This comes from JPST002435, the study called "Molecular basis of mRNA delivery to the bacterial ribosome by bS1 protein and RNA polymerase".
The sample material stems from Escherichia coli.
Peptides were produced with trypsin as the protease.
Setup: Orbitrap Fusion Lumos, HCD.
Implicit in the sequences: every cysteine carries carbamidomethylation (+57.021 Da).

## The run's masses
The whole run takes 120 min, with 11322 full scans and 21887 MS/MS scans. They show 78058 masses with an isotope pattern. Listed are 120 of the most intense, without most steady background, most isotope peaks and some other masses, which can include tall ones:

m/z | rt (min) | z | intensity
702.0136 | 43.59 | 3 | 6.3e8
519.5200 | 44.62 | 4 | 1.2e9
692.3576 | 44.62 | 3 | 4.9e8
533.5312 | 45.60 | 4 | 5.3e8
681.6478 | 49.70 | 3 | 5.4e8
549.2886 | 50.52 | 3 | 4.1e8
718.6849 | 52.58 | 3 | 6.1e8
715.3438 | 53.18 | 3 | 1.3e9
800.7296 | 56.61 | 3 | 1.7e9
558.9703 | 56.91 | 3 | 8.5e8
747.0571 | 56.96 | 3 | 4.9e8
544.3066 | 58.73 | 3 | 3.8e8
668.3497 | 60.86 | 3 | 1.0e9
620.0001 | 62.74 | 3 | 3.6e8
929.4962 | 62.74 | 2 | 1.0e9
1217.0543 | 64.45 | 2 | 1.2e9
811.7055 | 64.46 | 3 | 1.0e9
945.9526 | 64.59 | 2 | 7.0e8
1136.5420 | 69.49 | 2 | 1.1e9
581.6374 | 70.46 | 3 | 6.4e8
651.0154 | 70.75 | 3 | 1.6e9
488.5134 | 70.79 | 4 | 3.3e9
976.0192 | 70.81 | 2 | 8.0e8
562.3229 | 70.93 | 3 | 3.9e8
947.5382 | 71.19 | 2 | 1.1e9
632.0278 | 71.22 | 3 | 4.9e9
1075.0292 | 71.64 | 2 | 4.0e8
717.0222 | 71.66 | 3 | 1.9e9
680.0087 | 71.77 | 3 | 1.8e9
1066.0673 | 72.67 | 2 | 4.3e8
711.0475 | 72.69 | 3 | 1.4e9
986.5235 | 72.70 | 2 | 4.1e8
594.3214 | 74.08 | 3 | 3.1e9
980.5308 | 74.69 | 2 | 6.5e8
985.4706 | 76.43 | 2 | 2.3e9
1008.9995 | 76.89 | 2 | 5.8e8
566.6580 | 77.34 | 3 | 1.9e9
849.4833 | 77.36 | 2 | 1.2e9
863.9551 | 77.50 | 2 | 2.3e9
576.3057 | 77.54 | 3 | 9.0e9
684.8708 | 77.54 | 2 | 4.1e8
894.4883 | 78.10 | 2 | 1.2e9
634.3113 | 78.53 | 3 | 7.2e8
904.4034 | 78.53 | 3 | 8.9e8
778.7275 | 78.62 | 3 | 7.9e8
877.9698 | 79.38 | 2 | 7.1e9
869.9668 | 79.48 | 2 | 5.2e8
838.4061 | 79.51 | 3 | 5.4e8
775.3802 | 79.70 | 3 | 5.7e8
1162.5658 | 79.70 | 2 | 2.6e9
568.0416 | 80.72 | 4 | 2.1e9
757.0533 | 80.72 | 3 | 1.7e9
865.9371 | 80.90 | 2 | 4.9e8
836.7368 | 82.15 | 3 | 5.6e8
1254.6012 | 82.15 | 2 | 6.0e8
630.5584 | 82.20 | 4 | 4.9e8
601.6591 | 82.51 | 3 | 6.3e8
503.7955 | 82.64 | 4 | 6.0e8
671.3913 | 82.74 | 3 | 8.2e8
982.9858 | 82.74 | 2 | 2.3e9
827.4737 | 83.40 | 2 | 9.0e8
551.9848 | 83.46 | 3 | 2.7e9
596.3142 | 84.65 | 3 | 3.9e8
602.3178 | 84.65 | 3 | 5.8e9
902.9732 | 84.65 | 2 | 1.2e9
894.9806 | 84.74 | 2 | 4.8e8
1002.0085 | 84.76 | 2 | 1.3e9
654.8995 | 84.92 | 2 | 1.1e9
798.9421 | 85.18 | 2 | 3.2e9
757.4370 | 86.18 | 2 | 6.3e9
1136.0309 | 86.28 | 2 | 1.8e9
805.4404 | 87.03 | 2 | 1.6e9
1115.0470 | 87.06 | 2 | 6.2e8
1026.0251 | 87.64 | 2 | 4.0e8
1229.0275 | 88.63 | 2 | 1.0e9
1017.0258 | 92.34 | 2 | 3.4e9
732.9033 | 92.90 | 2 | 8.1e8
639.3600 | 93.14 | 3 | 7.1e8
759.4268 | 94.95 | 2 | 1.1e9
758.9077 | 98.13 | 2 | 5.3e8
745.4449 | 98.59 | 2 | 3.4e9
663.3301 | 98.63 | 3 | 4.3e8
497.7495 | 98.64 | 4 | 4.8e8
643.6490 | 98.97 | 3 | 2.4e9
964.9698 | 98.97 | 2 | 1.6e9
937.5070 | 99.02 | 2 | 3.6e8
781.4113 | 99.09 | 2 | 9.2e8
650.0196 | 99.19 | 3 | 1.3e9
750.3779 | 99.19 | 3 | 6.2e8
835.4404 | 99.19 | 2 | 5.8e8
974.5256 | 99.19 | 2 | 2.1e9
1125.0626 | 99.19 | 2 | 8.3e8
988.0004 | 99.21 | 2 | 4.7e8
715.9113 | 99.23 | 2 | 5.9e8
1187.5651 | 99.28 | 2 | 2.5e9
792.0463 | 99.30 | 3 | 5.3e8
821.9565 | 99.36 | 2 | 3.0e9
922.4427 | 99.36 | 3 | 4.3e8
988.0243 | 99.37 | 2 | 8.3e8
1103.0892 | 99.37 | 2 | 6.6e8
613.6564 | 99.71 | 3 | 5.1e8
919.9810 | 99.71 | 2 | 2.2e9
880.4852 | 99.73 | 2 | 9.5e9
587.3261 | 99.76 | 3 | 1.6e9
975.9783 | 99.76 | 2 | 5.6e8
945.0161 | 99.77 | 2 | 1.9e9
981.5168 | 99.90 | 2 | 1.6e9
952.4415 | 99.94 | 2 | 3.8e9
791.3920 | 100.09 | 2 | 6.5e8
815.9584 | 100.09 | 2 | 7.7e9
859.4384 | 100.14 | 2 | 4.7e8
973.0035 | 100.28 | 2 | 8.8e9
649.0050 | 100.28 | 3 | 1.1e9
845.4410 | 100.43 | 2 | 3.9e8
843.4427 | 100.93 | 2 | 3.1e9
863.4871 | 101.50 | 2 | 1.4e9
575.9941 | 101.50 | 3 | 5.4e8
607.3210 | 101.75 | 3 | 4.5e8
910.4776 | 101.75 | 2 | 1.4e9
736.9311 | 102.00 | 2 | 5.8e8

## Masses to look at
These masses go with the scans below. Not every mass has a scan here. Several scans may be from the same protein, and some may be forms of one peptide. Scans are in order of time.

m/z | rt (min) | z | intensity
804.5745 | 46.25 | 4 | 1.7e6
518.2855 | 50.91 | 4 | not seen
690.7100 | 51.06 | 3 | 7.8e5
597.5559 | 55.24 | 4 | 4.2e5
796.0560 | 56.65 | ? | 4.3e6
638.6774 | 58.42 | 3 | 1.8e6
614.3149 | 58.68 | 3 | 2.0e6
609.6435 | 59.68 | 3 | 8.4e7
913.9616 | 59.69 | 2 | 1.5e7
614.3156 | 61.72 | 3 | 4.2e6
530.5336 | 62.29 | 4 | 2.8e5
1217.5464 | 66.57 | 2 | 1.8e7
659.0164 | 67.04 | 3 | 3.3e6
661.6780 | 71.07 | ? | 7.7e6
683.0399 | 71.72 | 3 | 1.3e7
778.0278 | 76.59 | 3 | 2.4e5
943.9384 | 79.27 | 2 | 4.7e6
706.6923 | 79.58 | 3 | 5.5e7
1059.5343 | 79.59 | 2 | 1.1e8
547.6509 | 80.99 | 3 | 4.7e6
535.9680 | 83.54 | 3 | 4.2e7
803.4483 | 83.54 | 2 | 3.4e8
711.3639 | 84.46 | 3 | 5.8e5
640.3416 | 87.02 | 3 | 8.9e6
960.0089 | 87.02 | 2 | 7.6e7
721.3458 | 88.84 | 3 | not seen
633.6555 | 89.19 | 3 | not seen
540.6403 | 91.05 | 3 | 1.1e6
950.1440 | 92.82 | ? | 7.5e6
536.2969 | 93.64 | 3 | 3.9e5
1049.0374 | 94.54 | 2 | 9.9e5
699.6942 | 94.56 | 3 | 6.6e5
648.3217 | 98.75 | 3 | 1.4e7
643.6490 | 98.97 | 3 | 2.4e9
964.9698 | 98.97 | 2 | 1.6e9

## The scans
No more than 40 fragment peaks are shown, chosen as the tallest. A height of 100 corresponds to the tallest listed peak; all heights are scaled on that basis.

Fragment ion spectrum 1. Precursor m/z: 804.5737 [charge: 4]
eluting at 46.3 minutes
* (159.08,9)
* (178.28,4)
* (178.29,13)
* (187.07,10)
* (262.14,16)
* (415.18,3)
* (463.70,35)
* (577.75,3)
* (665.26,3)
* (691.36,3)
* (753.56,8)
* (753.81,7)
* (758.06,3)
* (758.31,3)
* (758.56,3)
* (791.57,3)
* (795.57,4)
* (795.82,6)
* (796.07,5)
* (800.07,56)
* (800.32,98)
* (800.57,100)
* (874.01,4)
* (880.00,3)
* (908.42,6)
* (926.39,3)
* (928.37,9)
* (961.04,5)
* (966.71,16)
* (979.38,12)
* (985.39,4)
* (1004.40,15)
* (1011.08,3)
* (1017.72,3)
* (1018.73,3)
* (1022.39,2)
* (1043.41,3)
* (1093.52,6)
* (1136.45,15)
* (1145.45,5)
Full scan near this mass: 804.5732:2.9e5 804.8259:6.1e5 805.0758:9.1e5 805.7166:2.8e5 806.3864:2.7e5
Likeliest peptide: unknown

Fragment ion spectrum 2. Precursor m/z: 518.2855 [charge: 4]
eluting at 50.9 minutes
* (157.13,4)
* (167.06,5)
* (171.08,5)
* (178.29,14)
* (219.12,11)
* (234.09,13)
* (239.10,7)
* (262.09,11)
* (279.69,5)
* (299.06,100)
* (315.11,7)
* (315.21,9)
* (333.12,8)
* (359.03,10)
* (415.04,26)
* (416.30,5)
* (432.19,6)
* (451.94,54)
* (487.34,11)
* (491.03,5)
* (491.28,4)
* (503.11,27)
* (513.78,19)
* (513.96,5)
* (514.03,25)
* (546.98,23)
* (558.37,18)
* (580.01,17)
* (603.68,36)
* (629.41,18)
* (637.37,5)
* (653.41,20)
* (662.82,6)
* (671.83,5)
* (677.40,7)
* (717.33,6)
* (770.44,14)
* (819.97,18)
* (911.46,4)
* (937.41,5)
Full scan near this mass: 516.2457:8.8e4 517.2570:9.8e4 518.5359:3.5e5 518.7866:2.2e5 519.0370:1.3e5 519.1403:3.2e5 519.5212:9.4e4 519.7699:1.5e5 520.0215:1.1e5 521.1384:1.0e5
Likeliest peptide: CTAVVADVRDPASVAAAIKR, 0.99
Protein: Oxidoreductase UcpA (ucpA, Q8XBJ4)
Fragment ions: a2 at 234.09 | b2 at 262.09 | y5^2 at 279.69 | b3-18 at 315.11 | y6^2 at 315.21 | b3 at 333.12 | y3 at 416.30 | b4 at 432.19 | y13^3 at 451.94 | y4 at 487.34 | precursor-18^4 at 513.78 | y15^3 at 513.96 | precursor-17^4 at 514.03 | y16^3 at 546.98 | y5 at 558.37 | y17^3 at 580.01 | y18^3 at 603.68 | y6 at 629.41 | y19^3 at 637.37 | b13-18^2 at 662.82 | b13^2 at 671.83 | y13^2 at 677.40 | b7 at 717.33 | y15^2 at 770.44 | y16^2 at 819.97

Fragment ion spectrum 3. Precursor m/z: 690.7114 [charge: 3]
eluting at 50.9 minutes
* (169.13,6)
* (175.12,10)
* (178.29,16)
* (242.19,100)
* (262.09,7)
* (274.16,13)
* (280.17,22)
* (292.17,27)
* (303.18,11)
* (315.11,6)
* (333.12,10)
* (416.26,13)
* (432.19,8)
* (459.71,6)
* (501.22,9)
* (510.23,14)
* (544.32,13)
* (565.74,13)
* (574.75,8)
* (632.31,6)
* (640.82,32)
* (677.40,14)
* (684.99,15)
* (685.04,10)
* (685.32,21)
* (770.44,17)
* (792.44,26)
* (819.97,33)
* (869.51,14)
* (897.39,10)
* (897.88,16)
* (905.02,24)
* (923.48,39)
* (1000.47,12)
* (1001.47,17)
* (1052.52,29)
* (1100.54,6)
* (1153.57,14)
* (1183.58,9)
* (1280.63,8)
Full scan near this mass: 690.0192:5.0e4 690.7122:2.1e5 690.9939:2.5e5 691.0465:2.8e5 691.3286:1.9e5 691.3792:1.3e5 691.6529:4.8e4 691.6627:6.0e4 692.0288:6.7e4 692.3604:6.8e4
Same neutral mass as scan 2, in a different charge state and at about the same time. The peaks in common include that scan's b2, b3, b4, y13^2, y15^2 and y16^2.
Likeliest peptide: CTAVVADVRDPASVAAAIKR, 0.90
Protein: Oxidoreductase UcpA (ucpA, Q8XBJ4)
Fragment ions: y1 at 175.12 | b2 at 262.09 | b3-18 at 315.11 | b3 at 333.12 | b4 at 432.19 | y13^2 at 677.40 | precursor-17^3 at 685.04 | y15^2 at 770.44 | y16^2 at 819.97 | y17^2 at 869.51 | y18^2 at 905.02

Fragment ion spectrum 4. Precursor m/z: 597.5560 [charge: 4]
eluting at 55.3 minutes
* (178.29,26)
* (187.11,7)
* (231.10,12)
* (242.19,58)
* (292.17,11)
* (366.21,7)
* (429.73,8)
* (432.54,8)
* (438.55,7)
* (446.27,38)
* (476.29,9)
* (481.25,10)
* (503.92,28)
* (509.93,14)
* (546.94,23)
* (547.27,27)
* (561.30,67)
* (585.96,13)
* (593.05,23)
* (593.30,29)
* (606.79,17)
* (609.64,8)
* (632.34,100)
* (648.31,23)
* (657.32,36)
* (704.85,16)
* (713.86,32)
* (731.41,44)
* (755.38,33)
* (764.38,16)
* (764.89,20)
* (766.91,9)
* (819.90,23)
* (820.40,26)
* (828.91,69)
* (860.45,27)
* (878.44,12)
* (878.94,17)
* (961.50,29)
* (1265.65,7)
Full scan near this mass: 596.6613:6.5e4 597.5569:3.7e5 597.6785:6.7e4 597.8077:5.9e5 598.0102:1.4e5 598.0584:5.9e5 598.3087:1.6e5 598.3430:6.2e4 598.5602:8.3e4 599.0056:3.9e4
Likeliest peptide: KFAHSNGQLNDTLTEVADGTLR, 0.90
Protein: NADPH:quinone oxidoreductase MdaB (mdaB, P0AEY7)
Fragment ions: internal TE at 231.10 | y7^2 at 366.21 | b12^3 at 438.55 | y4 at 446.27 | y9^2 at 481.25 | b14^3 at 509.93 | y5 at 561.30 | b16^3 at 585.96 | precursor-18^4 at 593.05 | precursor-17^4 at 593.30 | b11^2 at 606.79 | b17^3 at 609.64 | y6 at 632.34 | b12-18^2 at 648.31 | b12^2 at 657.32 | b13-18^2 at 704.85 | b13^2 at 713.86 | y7 at 731.41 | b14-18^2 at 755.38 | b14^2 at 764.38 | b14^2 isotope at 764.89 | b15-18^2 at 819.90 | b15-18^2 isotope at 820.40 | b15^2 at 828.91 | y8 at 860.45 | b16^2 at 878.44 | b16^2 isotope at 878.94 | y9 at 961.50

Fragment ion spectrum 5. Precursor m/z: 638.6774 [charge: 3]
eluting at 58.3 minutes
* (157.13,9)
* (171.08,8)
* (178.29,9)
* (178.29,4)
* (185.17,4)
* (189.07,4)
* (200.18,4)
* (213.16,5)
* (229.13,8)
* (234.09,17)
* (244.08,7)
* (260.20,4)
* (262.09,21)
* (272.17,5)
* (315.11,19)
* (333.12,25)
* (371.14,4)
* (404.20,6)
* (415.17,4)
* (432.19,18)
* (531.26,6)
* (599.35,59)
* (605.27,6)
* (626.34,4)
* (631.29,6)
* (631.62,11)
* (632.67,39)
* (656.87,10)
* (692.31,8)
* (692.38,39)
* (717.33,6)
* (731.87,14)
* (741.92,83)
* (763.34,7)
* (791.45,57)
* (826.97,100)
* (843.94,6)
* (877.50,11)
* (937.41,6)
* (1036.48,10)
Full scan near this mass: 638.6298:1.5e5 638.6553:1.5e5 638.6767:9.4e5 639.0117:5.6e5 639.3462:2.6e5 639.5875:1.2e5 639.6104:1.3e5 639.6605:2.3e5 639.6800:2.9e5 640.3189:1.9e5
Relative to scan 3, the neutral mass is about 156.10 Da lighter. The peaks in common include that scan's b2, b3 and b4. Shifted by that mass, divided by the ion's charge: that scan's y13^2 to 599.35 (y12^2 here), y15^2 to 692.38 (y14^2 here), y16^2 to 741.92 (y15^2 here), y17^2 to 791.45 (y16^2 here), y18^2 to 826.97 (y17^2 here).
Likeliest peptide: CTAVVADVRDPASVAAAIK, 0.90
Protein: Oxidoreductase UcpA (ucpA, Q8XBJ4)
Fragment ions: a2 at 234.09 | b2-18 at 244.08 | y2 at 260.20 | b2 at 262.09 | b3-18 at 315.11 | b3 at 333.12 | a4 at 404.20 | b4 at 432.19 | b5 at 531.26 | y12^2 at 599.35 | precursor-18^3 at 632.67 | y13^2 at 656.87 | y14^2 at 692.38 | b7 at 717.33 | y15^2 at 741.92 | y16^2 at 791.45 | y17^2 at 826.97 | y18^2 at 877.50
Apparently also in the isolation window: KGEM[+15.9949]NFDVVIASPDAM[+15.9949]R, 3+, precursor 637.97. Ions: y5 at 605.27 | y6 at 692.31 | y7 at 763.34 | b8 at 937.41 | b9 at 1036.48

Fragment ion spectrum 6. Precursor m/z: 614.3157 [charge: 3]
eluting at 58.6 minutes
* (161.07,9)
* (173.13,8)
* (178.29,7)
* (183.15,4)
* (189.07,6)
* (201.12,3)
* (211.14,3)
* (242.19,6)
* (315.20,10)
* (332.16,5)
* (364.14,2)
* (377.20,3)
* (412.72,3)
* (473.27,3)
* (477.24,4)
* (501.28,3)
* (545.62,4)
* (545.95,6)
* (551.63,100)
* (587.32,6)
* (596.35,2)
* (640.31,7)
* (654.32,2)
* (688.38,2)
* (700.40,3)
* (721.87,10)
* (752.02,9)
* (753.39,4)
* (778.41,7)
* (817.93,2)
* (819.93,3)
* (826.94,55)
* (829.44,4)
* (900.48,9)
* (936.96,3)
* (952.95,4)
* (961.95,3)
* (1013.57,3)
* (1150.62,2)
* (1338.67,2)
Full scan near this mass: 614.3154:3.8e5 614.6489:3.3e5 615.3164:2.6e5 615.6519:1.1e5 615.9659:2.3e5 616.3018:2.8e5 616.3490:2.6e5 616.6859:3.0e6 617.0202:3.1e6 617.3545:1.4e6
Likeliest peptide: no reliable match

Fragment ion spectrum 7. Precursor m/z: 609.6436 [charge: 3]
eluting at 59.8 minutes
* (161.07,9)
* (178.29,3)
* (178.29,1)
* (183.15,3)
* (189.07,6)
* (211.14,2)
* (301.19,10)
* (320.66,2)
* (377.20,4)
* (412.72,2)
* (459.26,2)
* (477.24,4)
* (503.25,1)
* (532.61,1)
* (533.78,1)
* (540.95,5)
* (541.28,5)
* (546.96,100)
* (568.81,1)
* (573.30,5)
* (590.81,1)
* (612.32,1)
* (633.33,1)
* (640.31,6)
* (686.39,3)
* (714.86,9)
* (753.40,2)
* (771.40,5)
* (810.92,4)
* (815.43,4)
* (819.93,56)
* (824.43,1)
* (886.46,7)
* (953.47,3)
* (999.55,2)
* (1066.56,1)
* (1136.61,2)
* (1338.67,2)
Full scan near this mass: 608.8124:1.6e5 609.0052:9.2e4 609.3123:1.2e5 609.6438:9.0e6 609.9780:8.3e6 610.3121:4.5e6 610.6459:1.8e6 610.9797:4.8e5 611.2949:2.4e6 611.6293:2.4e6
Likeliest peptide: GMPLYEHIAELNGTPGK, 0.99
Protein: Enolase (eno, P0A6Q1)
Fragment ions: a2 at 161.07 | internal PL-28 at 183.15 | b2 at 189.07 | internal PL at 211.14 | y3 at 301.19 | y5 at 459.26 | internal PLYE at 503.25 | y15^3 at 546.96 | y11^2 at 568.81 | y6 at 573.30 | y12^2 at 633.33 | internal PLYEH at 640.31 | y7 at 686.39 | y13^2 at 714.86 | internal PLYEHI at 753.40 | y14^2 at 771.40 | y15-18^2 at 810.92 | y8 at 815.43 | y15^2 at 819.93 | y9 at 886.46 | y10 at 999.55 | y11 at 1136.61

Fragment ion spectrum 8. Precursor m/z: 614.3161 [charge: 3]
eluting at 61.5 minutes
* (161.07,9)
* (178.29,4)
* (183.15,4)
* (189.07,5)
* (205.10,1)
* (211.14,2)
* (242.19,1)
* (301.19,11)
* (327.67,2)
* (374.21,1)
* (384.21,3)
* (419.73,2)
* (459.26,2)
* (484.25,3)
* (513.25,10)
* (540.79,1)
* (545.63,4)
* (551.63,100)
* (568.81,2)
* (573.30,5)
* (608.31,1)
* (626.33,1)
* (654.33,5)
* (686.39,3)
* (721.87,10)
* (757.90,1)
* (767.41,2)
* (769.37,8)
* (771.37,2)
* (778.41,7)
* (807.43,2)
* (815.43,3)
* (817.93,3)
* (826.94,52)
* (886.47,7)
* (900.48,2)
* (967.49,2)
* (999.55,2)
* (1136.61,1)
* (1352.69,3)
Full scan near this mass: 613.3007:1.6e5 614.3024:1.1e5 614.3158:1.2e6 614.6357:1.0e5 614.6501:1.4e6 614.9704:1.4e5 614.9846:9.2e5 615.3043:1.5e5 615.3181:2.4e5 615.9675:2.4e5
Against scan 7, the neutral mass is about 14.02 Da heavier. Recurring here: scan 7's y5, y6, y7, y8, y9, y10, y11 and y11^2. Shifted by that mass, divided by the ion's charge: that scan's y13^2 to 721.87, y14^2 to 778.41, y15^2 to 826.94, y15^3 to 551.63.
Likeliest peptide: GMPLYE[+14.0157]HIAELNGTPGK, 0.90
Protein: Enolase (eno, P0A6Q1)
Fragment ions: a2 at 161.07 | internal PL-28 at 183.15 | b2 at 189.07 | internal PL at 211.14 | y3 at 301.19 | internal PLY at 374.21 | y5 at 459.26 | y15^3 at 551.63 | y11^2 at 568.81 | y6 at 573.30 | precursor-18^3 at 608.31 | internal PLYE[+14.0157]H at 654.33 | y7 at 686.39 | y13^2 at 721.87 | internal PLYE[+14.0157]HI at 767.41 | y14^2 at 778.41 | y8 at 815.43 | y15-18^2 at 817.93 | y15^2 at 826.94 | y9 at 886.47 | y10 at 999.55 | y11 at 1136.61

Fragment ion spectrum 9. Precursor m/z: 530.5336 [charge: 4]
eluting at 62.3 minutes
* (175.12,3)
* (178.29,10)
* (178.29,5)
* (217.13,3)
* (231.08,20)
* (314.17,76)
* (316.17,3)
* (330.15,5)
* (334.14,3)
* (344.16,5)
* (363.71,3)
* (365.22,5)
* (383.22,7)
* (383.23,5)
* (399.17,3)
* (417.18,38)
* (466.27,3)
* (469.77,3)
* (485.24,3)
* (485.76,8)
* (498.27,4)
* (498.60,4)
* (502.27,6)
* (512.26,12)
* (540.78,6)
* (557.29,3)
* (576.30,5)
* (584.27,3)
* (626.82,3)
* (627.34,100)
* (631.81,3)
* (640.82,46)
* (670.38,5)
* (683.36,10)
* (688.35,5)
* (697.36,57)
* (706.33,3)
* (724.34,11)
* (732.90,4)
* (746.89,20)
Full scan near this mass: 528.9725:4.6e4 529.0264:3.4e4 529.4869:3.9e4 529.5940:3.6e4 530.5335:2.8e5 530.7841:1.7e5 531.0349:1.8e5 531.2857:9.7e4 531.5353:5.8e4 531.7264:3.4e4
Likeliest peptide: HNASNSLKDIAELVPFAHR, 0.90
Protein: 23S rRNA 5-hydroxycytidine C2501 synthase (rlhA, P76104)
Fragment ions: y1 at 175.12 | y5^2 at 314.17 | y6^2 at 363.71 | y3 at 383.22 | b14^3 at 498.27 | b14^3 isotope at 498.60 | b10^2 at 540.78 | b11^2 at 576.30 | y5 at 627.34 | b12-18^2 at 631.81 | b12^2 at 640.82 | b13-18^2 at 688.35 | b13^2 at 697.36 | b7-18 at 706.33 | b7 at 724.34 | b14^2 at 746.89

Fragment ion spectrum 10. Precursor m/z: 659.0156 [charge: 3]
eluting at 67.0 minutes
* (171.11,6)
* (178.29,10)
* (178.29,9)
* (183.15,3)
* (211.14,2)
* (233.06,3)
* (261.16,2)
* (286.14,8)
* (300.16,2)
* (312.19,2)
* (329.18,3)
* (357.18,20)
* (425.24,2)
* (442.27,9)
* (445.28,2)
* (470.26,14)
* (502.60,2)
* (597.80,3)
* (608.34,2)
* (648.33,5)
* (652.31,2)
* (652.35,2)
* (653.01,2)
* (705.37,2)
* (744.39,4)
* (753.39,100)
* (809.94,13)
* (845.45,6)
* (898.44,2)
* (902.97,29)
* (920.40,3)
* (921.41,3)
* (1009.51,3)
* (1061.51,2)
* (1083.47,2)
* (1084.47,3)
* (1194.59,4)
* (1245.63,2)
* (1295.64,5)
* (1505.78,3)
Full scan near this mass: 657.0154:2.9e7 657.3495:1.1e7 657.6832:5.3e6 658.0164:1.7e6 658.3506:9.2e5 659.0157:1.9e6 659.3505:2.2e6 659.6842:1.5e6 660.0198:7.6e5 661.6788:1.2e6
Likeliest peptide: GIDALPLTGQYTHYALNK, 0.99
Protein: Alkaline phosphatase (phoA, P00634)
Fragment ions: b2 at 171.11 | internal LP-28 at 183.15 | internal LP at 211.14 | y2 at 261.16 | b3 at 286.14 | internal IDA at 300.16 | internal PLT at 312.19 | a4 at 329.18 | b4 at 357.18 | a5 at 442.27 | y4 at 445.28 | b5 at 470.26 | y10^2 at 597.80 | y5 at 608.34 | y11^2 at 648.33 | precursor-18^3 at 653.01 | y13-18^2 at 744.39 | y13^2 at 753.39 | y14^2 at 809.94 | y15^2 at 845.45 | y16^2 at 902.97 | y8 at 1009.51 | y10 at 1194.59 | y11 at 1295.64 | y13 at 1505.78

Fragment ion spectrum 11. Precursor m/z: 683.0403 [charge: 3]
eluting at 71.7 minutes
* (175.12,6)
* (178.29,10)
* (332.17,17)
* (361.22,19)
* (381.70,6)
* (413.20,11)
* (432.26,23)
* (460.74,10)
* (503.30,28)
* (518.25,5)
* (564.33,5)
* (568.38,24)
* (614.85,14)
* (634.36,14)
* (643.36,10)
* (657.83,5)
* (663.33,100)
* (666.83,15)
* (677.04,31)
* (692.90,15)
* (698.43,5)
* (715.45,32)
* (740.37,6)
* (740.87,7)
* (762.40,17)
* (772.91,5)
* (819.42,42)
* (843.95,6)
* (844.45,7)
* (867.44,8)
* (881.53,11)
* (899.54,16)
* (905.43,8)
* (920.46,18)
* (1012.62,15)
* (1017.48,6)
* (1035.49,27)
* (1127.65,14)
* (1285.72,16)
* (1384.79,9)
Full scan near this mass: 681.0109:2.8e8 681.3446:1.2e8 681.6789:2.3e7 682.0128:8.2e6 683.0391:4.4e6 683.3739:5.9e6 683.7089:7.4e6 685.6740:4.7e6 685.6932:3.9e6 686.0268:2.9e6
Likeliest peptide: KVLNIFPSIDTGVCAASVR, 0.99
Protein: Thiol peroxidase (tpx, P0A864)
Fragment ions: y1 at 175.12 | y6^2 at 332.17 | y3 at 361.22 | y7^2 at 381.70 | internal PSID at 413.20 | y4 at 432.26 | y9^2 at 460.74 | y5 at 503.30 | y10^2 at 518.25 | b10^2 at 564.33 | b5 at 568.38 | b11^2 at 614.85 | b12-18^2 at 634.36 | b12^2 at 643.36 | y13-18^2 at 657.83 | y6 at 663.33 | y13^2 at 666.83 | precursor-18^3 at 677.04 | b13^2 at 692.90 | b6-17 at 698.43 | b6 at 715.45 | y14^2 at 740.37 | y14^2 isotope at 740.87 | y7 at 762.40 | b14^2 at 772.91 | y8 at 819.42 | b16^2 at 843.95 | b16^2 isotope at 844.45 | b8-18 at 881.53 | b8 at 899.54 | y9 at 920.46 | b9 at 1012.62 | y10-18 at 1017.48 | y10 at 1035.49 | b10 at 1127.65 | b12 at 1285.72 | b13 at 1384.79

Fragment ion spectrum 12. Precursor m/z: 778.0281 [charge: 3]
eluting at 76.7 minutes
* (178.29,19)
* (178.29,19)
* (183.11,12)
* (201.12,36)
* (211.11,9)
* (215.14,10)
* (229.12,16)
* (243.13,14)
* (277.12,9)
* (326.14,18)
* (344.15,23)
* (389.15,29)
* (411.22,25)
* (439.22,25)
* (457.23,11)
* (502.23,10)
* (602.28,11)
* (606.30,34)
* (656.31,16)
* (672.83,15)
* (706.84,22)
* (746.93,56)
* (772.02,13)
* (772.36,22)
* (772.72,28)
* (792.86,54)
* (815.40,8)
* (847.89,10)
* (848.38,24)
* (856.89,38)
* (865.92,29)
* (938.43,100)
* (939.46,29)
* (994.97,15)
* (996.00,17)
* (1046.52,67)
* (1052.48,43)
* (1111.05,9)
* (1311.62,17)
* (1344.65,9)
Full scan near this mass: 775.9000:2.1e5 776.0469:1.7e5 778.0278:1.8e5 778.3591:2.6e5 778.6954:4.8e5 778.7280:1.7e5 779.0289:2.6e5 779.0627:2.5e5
Likeliest peptide: EVDIYQGDTPFCHFAYIEK, 0.90
Protein: Probable protein adenylyltransferase Fic (fic, P20605)
Fragment ions: a2 at 201.12 | b2-18 at 211.11 | internal IE-28 at 215.14 | b2 at 229.12 | internal IE at 243.13 | b3-18 at 326.14 | b3 at 344.15 | b4-18 at 439.22 | b4 at 457.23 | b5-18 at 602.28 | y10^2 at 656.31 | y11^2 at 706.84 | precursor-18^3 at 772.02 | precursor-17^3 at 772.36 | y13^2 at 792.86 | y14-18^2 at 847.89 | y14-17^2 at 848.38 | y14^2 at 856.89 | y15^2 at 938.43 | y16^2 at 994.97 | y17^2 at 1052.48 | y10 at 1311.62

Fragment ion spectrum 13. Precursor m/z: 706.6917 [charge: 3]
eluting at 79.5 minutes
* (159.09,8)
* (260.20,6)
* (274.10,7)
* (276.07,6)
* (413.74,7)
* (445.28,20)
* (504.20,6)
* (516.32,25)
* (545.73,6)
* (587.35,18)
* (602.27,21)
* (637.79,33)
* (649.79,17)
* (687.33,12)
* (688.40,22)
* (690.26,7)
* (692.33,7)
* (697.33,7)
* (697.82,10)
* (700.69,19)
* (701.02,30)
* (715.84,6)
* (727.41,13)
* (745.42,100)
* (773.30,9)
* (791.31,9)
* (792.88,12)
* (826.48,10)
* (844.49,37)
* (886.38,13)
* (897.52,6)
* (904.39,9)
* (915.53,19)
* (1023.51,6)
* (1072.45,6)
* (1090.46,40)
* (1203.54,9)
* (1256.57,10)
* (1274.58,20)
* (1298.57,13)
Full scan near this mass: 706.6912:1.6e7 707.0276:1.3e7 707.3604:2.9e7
Likeliest peptide: SGETEDATIADLAVGTAAGQIK, 0.99
Protein: Enolase (eno, P0A6Q1)
Fragment ions: y2 at 260.20 | b3 at 274.10 | y9-18^2 at 413.74 | y4 at 445.28 | b5 at 504.20 | y5 at 516.32 | y6 at 587.35 | y7 at 688.40 | b7 at 690.26 | precursor-18^3 at 700.69 | precursor-17^3 at 701.02 | y8-18 at 727.41 | y8 at 745.42 | b8-18 at 773.30 | b8 at 791.31 | y9-18 at 826.48 | y9 at 844.49 | b9-18 at 886.38 | y10-18 at 897.52 | b9 at 904.39 | y10 at 915.53 | b11-18 at 1072.45 | b11 at 1090.46 | b12 at 1203.54 | b13-18 at 1256.57 | b13 at 1274.58

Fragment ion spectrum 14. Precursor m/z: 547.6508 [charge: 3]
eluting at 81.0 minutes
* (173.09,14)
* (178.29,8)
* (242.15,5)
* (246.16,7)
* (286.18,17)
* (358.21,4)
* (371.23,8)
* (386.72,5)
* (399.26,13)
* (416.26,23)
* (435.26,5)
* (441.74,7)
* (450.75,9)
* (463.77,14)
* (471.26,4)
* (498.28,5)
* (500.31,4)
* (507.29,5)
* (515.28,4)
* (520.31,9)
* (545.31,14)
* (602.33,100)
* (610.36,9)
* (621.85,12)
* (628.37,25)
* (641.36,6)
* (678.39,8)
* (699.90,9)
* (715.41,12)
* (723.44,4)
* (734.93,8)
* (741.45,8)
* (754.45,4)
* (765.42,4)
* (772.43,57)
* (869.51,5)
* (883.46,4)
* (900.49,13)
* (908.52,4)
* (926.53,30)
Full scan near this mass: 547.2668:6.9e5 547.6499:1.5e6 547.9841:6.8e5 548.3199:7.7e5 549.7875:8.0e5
Likeliest peptide: TALITGALQGIGEGIAR, 0.99
Protein: Oxidoreductase UcpA (ucpA, Q8XBJ4)
Fragment ions: b2 at 173.09 | internal LQ at 242.15 | y2 at 246.16 | b3 at 286.18 | y7^2 at 358.21 | y8^2 at 386.72 | b4 at 399.26 | y4 at 416.26 | y9-18^2 at 441.74 | y9^2 at 450.75 | b5 at 500.31 | y10^2 at 507.29 | y5 at 545.31 | y6 at 602.33 | b7-18 at 610.36 | y13^2 at 621.85 | b7 at 628.37 | y14^2 at 678.39 | y7 at 715.41 | b8-18 at 723.44 | y15^2 at 734.93 | b8 at 741.45 | y8 at 772.43 | b9 at 869.51 | y9-17 at 883.46 | y9 at 900.49 | b10-18 at 908.52 | b10 at 926.53

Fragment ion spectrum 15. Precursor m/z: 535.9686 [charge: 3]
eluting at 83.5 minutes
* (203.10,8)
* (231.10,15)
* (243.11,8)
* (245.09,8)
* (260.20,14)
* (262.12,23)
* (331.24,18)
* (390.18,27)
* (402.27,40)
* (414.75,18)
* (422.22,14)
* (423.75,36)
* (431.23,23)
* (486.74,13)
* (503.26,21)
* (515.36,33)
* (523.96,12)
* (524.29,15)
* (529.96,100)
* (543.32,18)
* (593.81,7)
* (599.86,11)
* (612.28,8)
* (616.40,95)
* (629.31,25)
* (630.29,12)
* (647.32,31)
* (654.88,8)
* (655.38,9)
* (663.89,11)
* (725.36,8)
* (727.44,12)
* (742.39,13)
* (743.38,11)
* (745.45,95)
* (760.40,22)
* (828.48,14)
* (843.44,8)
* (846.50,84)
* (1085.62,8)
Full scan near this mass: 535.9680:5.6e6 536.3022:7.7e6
Likeliest peptide: FNQIGSLTETLAAIK, 0.99
Protein: Enolase (eno, P0A6Q1)
Fragment ions: internal TE-28 at 203.10 | internal TE at 231.10 | internal NQ at 243.11 | b2-17 at 245.09 | y2 at 260.20 | b2 at 262.12 | y3 at 331.24 | b3 at 390.18 | y4 at 402.27 | y8-18^2 at 414.75 | y8^2 at 423.75 | b4 at 503.26 | y5 at 515.36 | precursor-18^3 at 529.96 | y11-18^2 at 543.32 | y12-18^2 at 599.86 | y6 at 616.40 | b6-18 at 629.31 | b6-17 at 630.29 | b6 at 647.32 | y13-18^2 at 663.89 | y7-18 at 727.44 | b7-18 at 742.39 | b7-17 at 743.38 | y7 at 745.45 | b7 at 760.40 | y8-18 at 828.48 | b8-18 at 843.44 | y8 at 846.50 | y11-18 at 1085.62

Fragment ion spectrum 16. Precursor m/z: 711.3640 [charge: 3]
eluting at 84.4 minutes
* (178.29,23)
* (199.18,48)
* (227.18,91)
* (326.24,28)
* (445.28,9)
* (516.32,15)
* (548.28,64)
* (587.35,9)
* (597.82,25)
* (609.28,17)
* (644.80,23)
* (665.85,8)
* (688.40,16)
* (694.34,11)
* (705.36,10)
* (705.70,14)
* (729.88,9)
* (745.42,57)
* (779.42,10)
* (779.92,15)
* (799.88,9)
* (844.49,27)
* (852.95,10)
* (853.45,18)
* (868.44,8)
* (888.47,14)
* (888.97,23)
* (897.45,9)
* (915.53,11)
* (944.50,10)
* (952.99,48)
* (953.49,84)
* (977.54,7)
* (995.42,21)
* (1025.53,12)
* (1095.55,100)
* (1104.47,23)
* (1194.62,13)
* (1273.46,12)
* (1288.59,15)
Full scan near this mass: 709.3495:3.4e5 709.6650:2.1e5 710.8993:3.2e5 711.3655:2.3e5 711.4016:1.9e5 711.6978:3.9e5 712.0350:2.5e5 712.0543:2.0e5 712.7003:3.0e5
Likeliest peptide: SGETE[+14.0157]DATIADLAVGTAAGQIK, 0.15; SGE[+14.0157]TEDATIADLAVGTAAGQIK, 0.15; SGETEDATIAD[+14.0157]LAVGTAAGQIK, 0.05; SGETED[+14.0157]ATIADLAVGTAAGQIK, 0.05
Too few site-determining ions to place the modification firmly.
Protein: Enolase (eno, P0A6Q1), if the peptide is right
Fragment ions (best match): y4 at 445.28 | y5 at 516.32 | y6 at 587.35 | y7 at 688.40 | precursor-18^3 at 705.36 | precursor-18^3 isotope at 705.70 | y8 at 745.42 | y9 at 844.49 | y10 at 915.53 | b11 at 1104.47 | b13 at 1288.59

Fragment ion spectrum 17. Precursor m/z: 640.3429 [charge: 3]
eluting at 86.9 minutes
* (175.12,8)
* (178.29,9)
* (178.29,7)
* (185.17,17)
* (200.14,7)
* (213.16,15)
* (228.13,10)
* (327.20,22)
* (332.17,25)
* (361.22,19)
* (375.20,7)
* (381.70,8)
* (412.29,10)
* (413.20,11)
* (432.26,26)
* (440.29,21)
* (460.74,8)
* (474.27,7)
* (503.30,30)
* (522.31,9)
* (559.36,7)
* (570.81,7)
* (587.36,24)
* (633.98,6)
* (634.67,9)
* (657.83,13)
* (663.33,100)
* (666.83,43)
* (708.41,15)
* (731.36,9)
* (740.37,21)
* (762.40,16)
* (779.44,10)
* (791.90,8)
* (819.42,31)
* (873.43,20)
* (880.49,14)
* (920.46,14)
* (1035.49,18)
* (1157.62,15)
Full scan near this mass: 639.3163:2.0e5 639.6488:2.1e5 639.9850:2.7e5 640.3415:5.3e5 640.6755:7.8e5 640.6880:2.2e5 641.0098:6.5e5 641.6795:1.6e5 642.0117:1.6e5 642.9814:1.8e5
Compared with scan 11, this peptide measures about 128.09 Da lighter. The peaks in common include scan 11's y7, y7^2, y8, y9, y9^2, y10, y13^2 and y14^2. Moved by the same mass: scan 11's b5 to 440.29 (b4 here), b6 to 587.36 (b5 here), b12 to 1157.62 (b11 here).
Likeliest peptide: VLNIFPSIDTGVCAASVR, 0.99
Protein: Thiol peroxidase (tpx, P0A864)
Fragment ions: y1 at 175.12 | a2 at 185.17 | internal LN-28 at 200.14 | b2 at 213.16 | internal LN at 228.13 | b3 at 327.20 | y6^2 at 332.17 | y3 at 361.22 | internal NIF at 375.20 | y7^2 at 381.70 | a4 at 412.29 | internal PSID at 413.20 | y4 at 432.26 | b4 at 440.29 | y9^2 at 460.74 | y5 at 503.30 | a5 at 559.36 | b5 at 587.36 | y13-18^2 at 657.83 | y6 at 663.33 | y13^2 at 666.83 | y14-18^2 at 731.36 | y14^2 at 740.37 | y7 at 762.40 | y8 at 819.42 | y9 at 920.46 | y10 at 1035.49 | b11 at 1157.62
Apparently also in the isolation window: TWQTQPALLTASVALYR, 3+, precursor 640.35. Ions: y4 at 522.31 | y6 at 708.41 | y7 at 779.44 | y8 at 880.49

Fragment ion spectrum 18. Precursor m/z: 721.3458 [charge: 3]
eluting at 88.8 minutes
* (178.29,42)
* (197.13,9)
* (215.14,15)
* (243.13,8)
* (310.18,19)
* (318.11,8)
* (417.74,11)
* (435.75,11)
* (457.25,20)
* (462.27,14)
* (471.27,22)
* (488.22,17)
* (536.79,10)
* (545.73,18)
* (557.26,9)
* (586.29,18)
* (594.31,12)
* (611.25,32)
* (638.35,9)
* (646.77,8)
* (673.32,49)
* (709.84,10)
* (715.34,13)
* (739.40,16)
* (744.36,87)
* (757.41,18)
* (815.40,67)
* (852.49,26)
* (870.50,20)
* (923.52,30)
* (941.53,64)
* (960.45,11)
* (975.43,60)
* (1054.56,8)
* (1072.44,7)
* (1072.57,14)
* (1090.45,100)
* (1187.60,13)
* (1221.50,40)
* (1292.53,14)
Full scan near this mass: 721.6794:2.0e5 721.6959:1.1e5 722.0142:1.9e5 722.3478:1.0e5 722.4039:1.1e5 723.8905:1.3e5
Likeliest peptide: ELGKDITLAMDCAASEFYK, 0.99
Protein: Enolase (eno, P0A6Q1)
Fragment ions: a2 at 215.14 | b2 at 243.13 | y2 at 310.18 | internal AMD at 318.11 | b8^2 at 435.75 | y3 at 457.25 | b9-18^2 at 462.27 | b9^2 at 471.27 | y8^2 at 488.22 | b10^2 at 536.79 | y9^2 at 545.73 | y4 at 586.29 | b11^2 at 594.31 | y10^2 at 611.25 | b6-18 at 638.35 | y11^2 at 646.77 | y5 at 673.32 | b13^2 at 709.84 | precursor-18^3 at 715.34 | b7-18 at 739.40 | y6 at 744.36 | b7 at 757.41 | y7 at 815.40 | b8-18 at 852.49 | b8 at 870.50 | b9-18 at 923.52 | b9 at 941.53 | y17^2 at 960.45 | y8 at 975.43 | b10-18 at 1054.56 | y9-18 at 1072.44 | b10 at 1072.57 | y9 at 1090.45 | b11 at 1187.60 | y10 at 1221.50 | y11 at 1292.53

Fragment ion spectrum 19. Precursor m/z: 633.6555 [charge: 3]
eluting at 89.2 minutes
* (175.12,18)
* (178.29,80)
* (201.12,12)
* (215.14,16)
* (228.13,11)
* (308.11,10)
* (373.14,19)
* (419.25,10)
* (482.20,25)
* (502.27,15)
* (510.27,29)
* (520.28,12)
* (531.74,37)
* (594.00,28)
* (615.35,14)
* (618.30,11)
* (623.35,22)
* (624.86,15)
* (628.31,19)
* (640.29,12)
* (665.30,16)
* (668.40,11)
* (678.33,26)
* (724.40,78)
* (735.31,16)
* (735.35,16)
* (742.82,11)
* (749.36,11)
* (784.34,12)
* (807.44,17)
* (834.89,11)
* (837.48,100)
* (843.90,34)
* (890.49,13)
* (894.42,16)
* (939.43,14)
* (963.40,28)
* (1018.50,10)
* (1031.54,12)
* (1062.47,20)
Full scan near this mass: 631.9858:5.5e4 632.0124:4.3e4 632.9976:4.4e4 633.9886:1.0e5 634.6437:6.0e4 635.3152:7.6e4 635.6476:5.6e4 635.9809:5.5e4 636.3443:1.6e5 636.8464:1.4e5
Likeliest peptide: FCGAEGLNNVITLSTFR, 0.99
Protein: Thiol peroxidase (tpx, P0A864)
Fragment ions: y1 at 175.12 | b2 at 308.11 | y7^2 at 419.25 | y4 at 510.27 | y5 at 623.35 | y6 at 724.40 | b7 at 735.31 | y7 at 837.48 | b9 at 963.40 | b10 at 1062.47

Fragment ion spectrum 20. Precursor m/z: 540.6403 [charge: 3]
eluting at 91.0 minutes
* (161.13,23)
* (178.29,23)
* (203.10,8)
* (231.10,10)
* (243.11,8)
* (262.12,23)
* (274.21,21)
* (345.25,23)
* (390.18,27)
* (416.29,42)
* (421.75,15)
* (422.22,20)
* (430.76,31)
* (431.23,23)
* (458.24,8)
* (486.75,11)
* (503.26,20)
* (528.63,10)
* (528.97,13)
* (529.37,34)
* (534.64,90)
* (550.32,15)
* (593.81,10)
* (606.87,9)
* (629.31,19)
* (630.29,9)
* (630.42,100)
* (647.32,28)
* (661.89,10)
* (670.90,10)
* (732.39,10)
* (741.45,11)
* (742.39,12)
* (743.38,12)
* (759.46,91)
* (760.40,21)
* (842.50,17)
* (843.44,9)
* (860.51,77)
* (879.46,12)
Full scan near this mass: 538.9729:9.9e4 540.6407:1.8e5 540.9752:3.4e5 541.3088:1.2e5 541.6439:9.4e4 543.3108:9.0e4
Likeliest peptide: unknown

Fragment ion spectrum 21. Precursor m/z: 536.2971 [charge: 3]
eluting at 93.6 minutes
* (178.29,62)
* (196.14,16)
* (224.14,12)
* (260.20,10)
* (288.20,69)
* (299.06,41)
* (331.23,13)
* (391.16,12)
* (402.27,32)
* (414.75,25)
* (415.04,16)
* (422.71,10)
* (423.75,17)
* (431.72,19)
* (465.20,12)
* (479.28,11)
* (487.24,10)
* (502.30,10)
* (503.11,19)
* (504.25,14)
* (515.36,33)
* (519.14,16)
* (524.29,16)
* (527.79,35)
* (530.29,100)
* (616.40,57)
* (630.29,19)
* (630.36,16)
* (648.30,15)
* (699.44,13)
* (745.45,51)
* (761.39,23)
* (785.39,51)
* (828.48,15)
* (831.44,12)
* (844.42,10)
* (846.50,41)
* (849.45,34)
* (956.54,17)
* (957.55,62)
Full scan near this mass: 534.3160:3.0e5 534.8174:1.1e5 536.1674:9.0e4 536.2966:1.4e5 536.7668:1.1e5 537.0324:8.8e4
Against scan 15, the neutral mass is about 0.99 Da heavier. Recurring here: scan 15's y2, y3, y4, y5, y6, y7, y8 and y8^2. Moved by the same mass: that scan's b3 to 391.16, b4 to 504.25, b6 to 648.30, b7 to 761.39.
Likeliest peptide: FN[+0.9840]QIGSLTETLAAIK, 0.85; FNQ[+0.9840]IGSLTETLAAIK, 0.10
Too few site-determining ions to place the modification firmly.
Protein: Enolase (eno, P0A6Q1)
Fragment ions (best match): y2 at 260.20 | y3 at 331.23 | b3 at 391.16 | y4 at 402.27 | y8-18^2 at 414.75 | y8^2 at 423.75 | b4 at 504.25 | y5 at 515.36 | precursor-18^3 at 530.29 | y6 at 616.40 | b6-18 at 630.29 | b6 at 648.30 | y7 at 745.45 | b7 at 761.39 | y8-18 at 828.48 | b8-18 at 844.42 | y8 at 846.50

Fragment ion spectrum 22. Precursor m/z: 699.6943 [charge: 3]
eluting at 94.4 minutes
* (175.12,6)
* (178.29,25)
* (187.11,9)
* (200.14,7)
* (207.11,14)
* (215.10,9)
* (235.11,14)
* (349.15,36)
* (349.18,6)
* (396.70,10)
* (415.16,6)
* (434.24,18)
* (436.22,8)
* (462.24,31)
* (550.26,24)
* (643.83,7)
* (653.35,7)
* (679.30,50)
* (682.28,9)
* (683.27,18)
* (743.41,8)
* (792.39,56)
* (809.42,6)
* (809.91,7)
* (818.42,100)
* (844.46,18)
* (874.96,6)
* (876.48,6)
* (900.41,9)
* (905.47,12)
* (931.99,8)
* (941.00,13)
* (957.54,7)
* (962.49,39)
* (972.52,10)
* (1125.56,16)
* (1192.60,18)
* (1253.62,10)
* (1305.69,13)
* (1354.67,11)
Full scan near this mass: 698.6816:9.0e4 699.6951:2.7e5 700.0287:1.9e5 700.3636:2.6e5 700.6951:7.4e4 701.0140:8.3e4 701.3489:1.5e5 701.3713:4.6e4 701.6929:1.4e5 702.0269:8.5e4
Likeliest peptide: SFNIPALTGAYGIIENSSSR, 0.99
Protein: Protein MalY (malY, P23256)
Fragment ions: y1 at 175.12 | a2 at 207.11 | b2 at 235.11 | b3 at 349.15 | y3 at 349.18 | y7^2 at 396.70 | a4 at 434.24 | y4 at 436.22 | b4 at 462.24 | y5 at 550.26 | y6 at 679.30 | b7 at 743.41 | y7 at 792.39 | y16-18^2 at 809.42 | y16-17^2 at 809.91 | y16^2 at 818.42 | b8 at 844.46 | y17^2 at 874.96 | y8 at 905.47 | y18^2 at 931.99 | y9 at 962.49 | b10 at 972.52 | y10 at 1125.56 | b12 at 1192.60 | y12 at 1253.62 | b13 at 1305.69 | y13 at 1354.67

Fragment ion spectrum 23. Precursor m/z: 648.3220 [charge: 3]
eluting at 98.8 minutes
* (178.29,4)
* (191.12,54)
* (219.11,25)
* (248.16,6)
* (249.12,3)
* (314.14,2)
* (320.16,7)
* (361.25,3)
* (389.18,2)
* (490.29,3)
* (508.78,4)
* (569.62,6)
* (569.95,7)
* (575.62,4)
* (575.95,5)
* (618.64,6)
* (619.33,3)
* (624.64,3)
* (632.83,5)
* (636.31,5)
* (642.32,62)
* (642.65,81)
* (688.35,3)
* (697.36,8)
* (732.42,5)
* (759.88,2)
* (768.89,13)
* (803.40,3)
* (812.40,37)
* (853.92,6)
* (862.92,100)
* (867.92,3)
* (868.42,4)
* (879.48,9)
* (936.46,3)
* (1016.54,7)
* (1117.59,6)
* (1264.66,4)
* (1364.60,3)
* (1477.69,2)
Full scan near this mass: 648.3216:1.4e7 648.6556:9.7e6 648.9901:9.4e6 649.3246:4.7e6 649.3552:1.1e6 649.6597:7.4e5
Likeliest peptide: AFTSE[+14.0157]EFTHFLEELTK, 0.85
Protein: Enolase (eno, P0A6Q1)
Fragment ions: a2 at 191.12 | b2 at 219.11 | y2 at 248.16 | internal FT at 249.12 | b3 at 320.16 | y3 at 361.25 | b4-18 at 389.18 | y4 at 490.29 | y8^2 at 508.78 | y14^3 at 575.62 | y14^3 isotope at 575.95 | y5 at 619.33 | y15^3 at 624.64 | y10^2 at 632.83 | precursor-18^3 at 642.32 | precursor-17^3 at 642.65 | y11-18^2 at 688.35 | y11^2 at 697.36 | y6 at 732.42 | y12-18^2 at 759.88 | y12^2 at 768.89 | y13-18^2 at 803.40 | y13^2 at 812.40 | y14-18^2 at 853.92 | y14^2 at 862.92 | y7 at 879.48 | y15^2 at 936.46 | y8 at 1016.54 | y9 at 1117.59 | y10 at 1264.66

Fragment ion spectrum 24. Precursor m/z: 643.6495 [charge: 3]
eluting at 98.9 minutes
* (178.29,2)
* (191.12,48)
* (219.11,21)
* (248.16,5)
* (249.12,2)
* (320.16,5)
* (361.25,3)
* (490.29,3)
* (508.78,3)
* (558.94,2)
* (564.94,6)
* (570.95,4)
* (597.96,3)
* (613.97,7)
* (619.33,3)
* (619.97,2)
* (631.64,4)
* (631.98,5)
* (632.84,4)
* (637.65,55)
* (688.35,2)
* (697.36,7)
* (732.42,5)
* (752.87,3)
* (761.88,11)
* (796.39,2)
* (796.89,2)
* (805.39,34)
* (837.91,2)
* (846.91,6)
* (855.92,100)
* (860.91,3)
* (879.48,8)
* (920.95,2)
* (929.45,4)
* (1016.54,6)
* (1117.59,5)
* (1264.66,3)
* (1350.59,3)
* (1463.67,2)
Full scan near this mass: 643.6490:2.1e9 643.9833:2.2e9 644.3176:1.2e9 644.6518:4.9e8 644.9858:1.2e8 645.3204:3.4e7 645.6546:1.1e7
Against scan 23, the neutral mass is about 14.02 Da lighter. Shared peaks include that scan's y6, y7, y8, y8^2, y9, y10, y10^2 and y11^2. Moved by the same mass, divided by the ion's charge: that scan's y12^2 to 761.88, y13^2 to 805.39, y14^2 to 855.92, y14^3 to 570.95, y15^2 to 929.45.
Likeliest peptide: AFTSEEFTHFLEELTK, 0.99
Protein: Enolase (eno, P0A6Q1)
Fragment ions: a2 at 191.12 | b2 at 219.11 | y2 at 248.16 | internal FT at 249.12 | b3 at 320.16 | y3 at 361.25 | y4 at 490.29 | y8^2 at 508.78 | y14^3 at 570.95 | y5 at 619.33 | y15^3 at 619.97 | y10^2 at 632.84 | precursor-18^3 at 637.65 | y11-18^2 at 688.35 | y11^2 at 697.36 | y6 at 732.42 | y12-18^2 at 752.87 | y12^2 at 761.88 | y13-18^2 at 796.39 | y13-18^2 isotope at 796.89 | y13^2 at 805.39 | y14-18^2 at 846.91 | y14^2 at 855.92 | y7 at 879.48 | y15-17^2 at 920.95 | y15^2 at 929.45 | y8 at 1016.54 | y9 at 1117.59 | y10 at 1264.66

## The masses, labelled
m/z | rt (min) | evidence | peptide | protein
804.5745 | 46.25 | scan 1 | not assigned | -
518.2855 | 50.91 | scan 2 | CTAVVADVRDPASVAAAIKR | ucpA
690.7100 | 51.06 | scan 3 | CTAVVADVRDPASVAAAIKR | ucpA
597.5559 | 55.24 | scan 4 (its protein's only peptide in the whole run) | KFAHSNGQLNDTLTEVADGTLR | mdaB (rests on one peptide)
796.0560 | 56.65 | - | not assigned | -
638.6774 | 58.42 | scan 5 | CTAVVADVRDPASVAAAIK | ucpA
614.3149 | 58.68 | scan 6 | not assigned | -
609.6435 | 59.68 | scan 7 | GMPLYEHIAELNGTPGK | eno
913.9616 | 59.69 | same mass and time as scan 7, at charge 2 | GMPLYEHIAELNGTPGK | eno
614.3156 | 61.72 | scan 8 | GMPLYE[+14.0157]HIAELNGTPGK | eno
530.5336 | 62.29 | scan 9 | HNASNSLKDIAELVPFAHR | rlhA
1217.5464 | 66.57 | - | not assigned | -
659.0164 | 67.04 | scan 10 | GIDALPLTGQYTHYALNK | phoA
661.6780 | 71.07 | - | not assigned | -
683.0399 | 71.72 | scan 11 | KVLNIFPSIDTGVCAASVR | tpx
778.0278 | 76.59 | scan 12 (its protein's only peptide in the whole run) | EVDIYQGDTPFCHFAYIEK | fic (rests on one peptide)
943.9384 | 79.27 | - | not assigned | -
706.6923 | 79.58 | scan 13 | SGETEDATIADLAVGTAAGQIK | eno
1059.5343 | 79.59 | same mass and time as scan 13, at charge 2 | SGETEDATIADLAVGTAAGQIK | eno
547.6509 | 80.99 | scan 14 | TALITGALQGIGEGIAR | ucpA
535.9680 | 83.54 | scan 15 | FNQIGSLTETLAAIK | eno
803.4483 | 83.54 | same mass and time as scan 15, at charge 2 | FNQIGSLTETLAAIK | eno
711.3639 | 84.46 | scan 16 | SGETE[+14.0157]DATIADLAVGTAAGQIK (only a guess) | eno, if the peptide is right
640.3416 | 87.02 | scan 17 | VLNIFPSIDTGVCAASVR | tpx
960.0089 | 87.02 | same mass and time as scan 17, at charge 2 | VLNIFPSIDTGVCAASVR | tpx
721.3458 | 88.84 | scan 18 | ELGKDITLAMDCAASEFYK | eno
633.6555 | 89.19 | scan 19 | FCGAEGLNNVITLSTFR | tpx
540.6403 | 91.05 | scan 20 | not assigned | -
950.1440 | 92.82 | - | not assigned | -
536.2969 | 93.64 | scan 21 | FN[+0.9840]QIGSLTETLAAIK (site uncertain) | eno
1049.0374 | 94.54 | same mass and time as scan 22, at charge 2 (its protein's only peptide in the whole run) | SFNIPALTGAYGIIENSSSR | malY (rests on one peptide)
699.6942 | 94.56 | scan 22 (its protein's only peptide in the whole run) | SFNIPALTGAYGIIENSSSR | malY (rests on one peptide)
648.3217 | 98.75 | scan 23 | AFTSE[+14.0157]EFTHFLEELTK | eno
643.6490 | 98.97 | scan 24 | AFTSEEFTHFLEELTK | eno
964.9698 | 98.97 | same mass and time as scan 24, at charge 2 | AFTSEEFTHFLEELTK | eno

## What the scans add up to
- Scans 2, 3, 5 and 14: 3 peptides of Oxidoreductase UcpA (ucpA, Q8XBJ4). These scans cover residues 8-24 and 56-75 of its 263 residues.
- Scans 7, 8, 13, 15, 18, 21, 23 and 24: 5 peptides of Enolase (eno, P0A6Q1). These scans cover residues 127-143, 236-254, 267-282, 343-357 and 372-393 of its 432 residues. Scan 16 may belong here too.
- Scans 11, 17 and 19: 3 peptides of Thiol peroxidase (tpx, P0A864). These scans cover residues 48-66 and 94-110 of its 168 residues.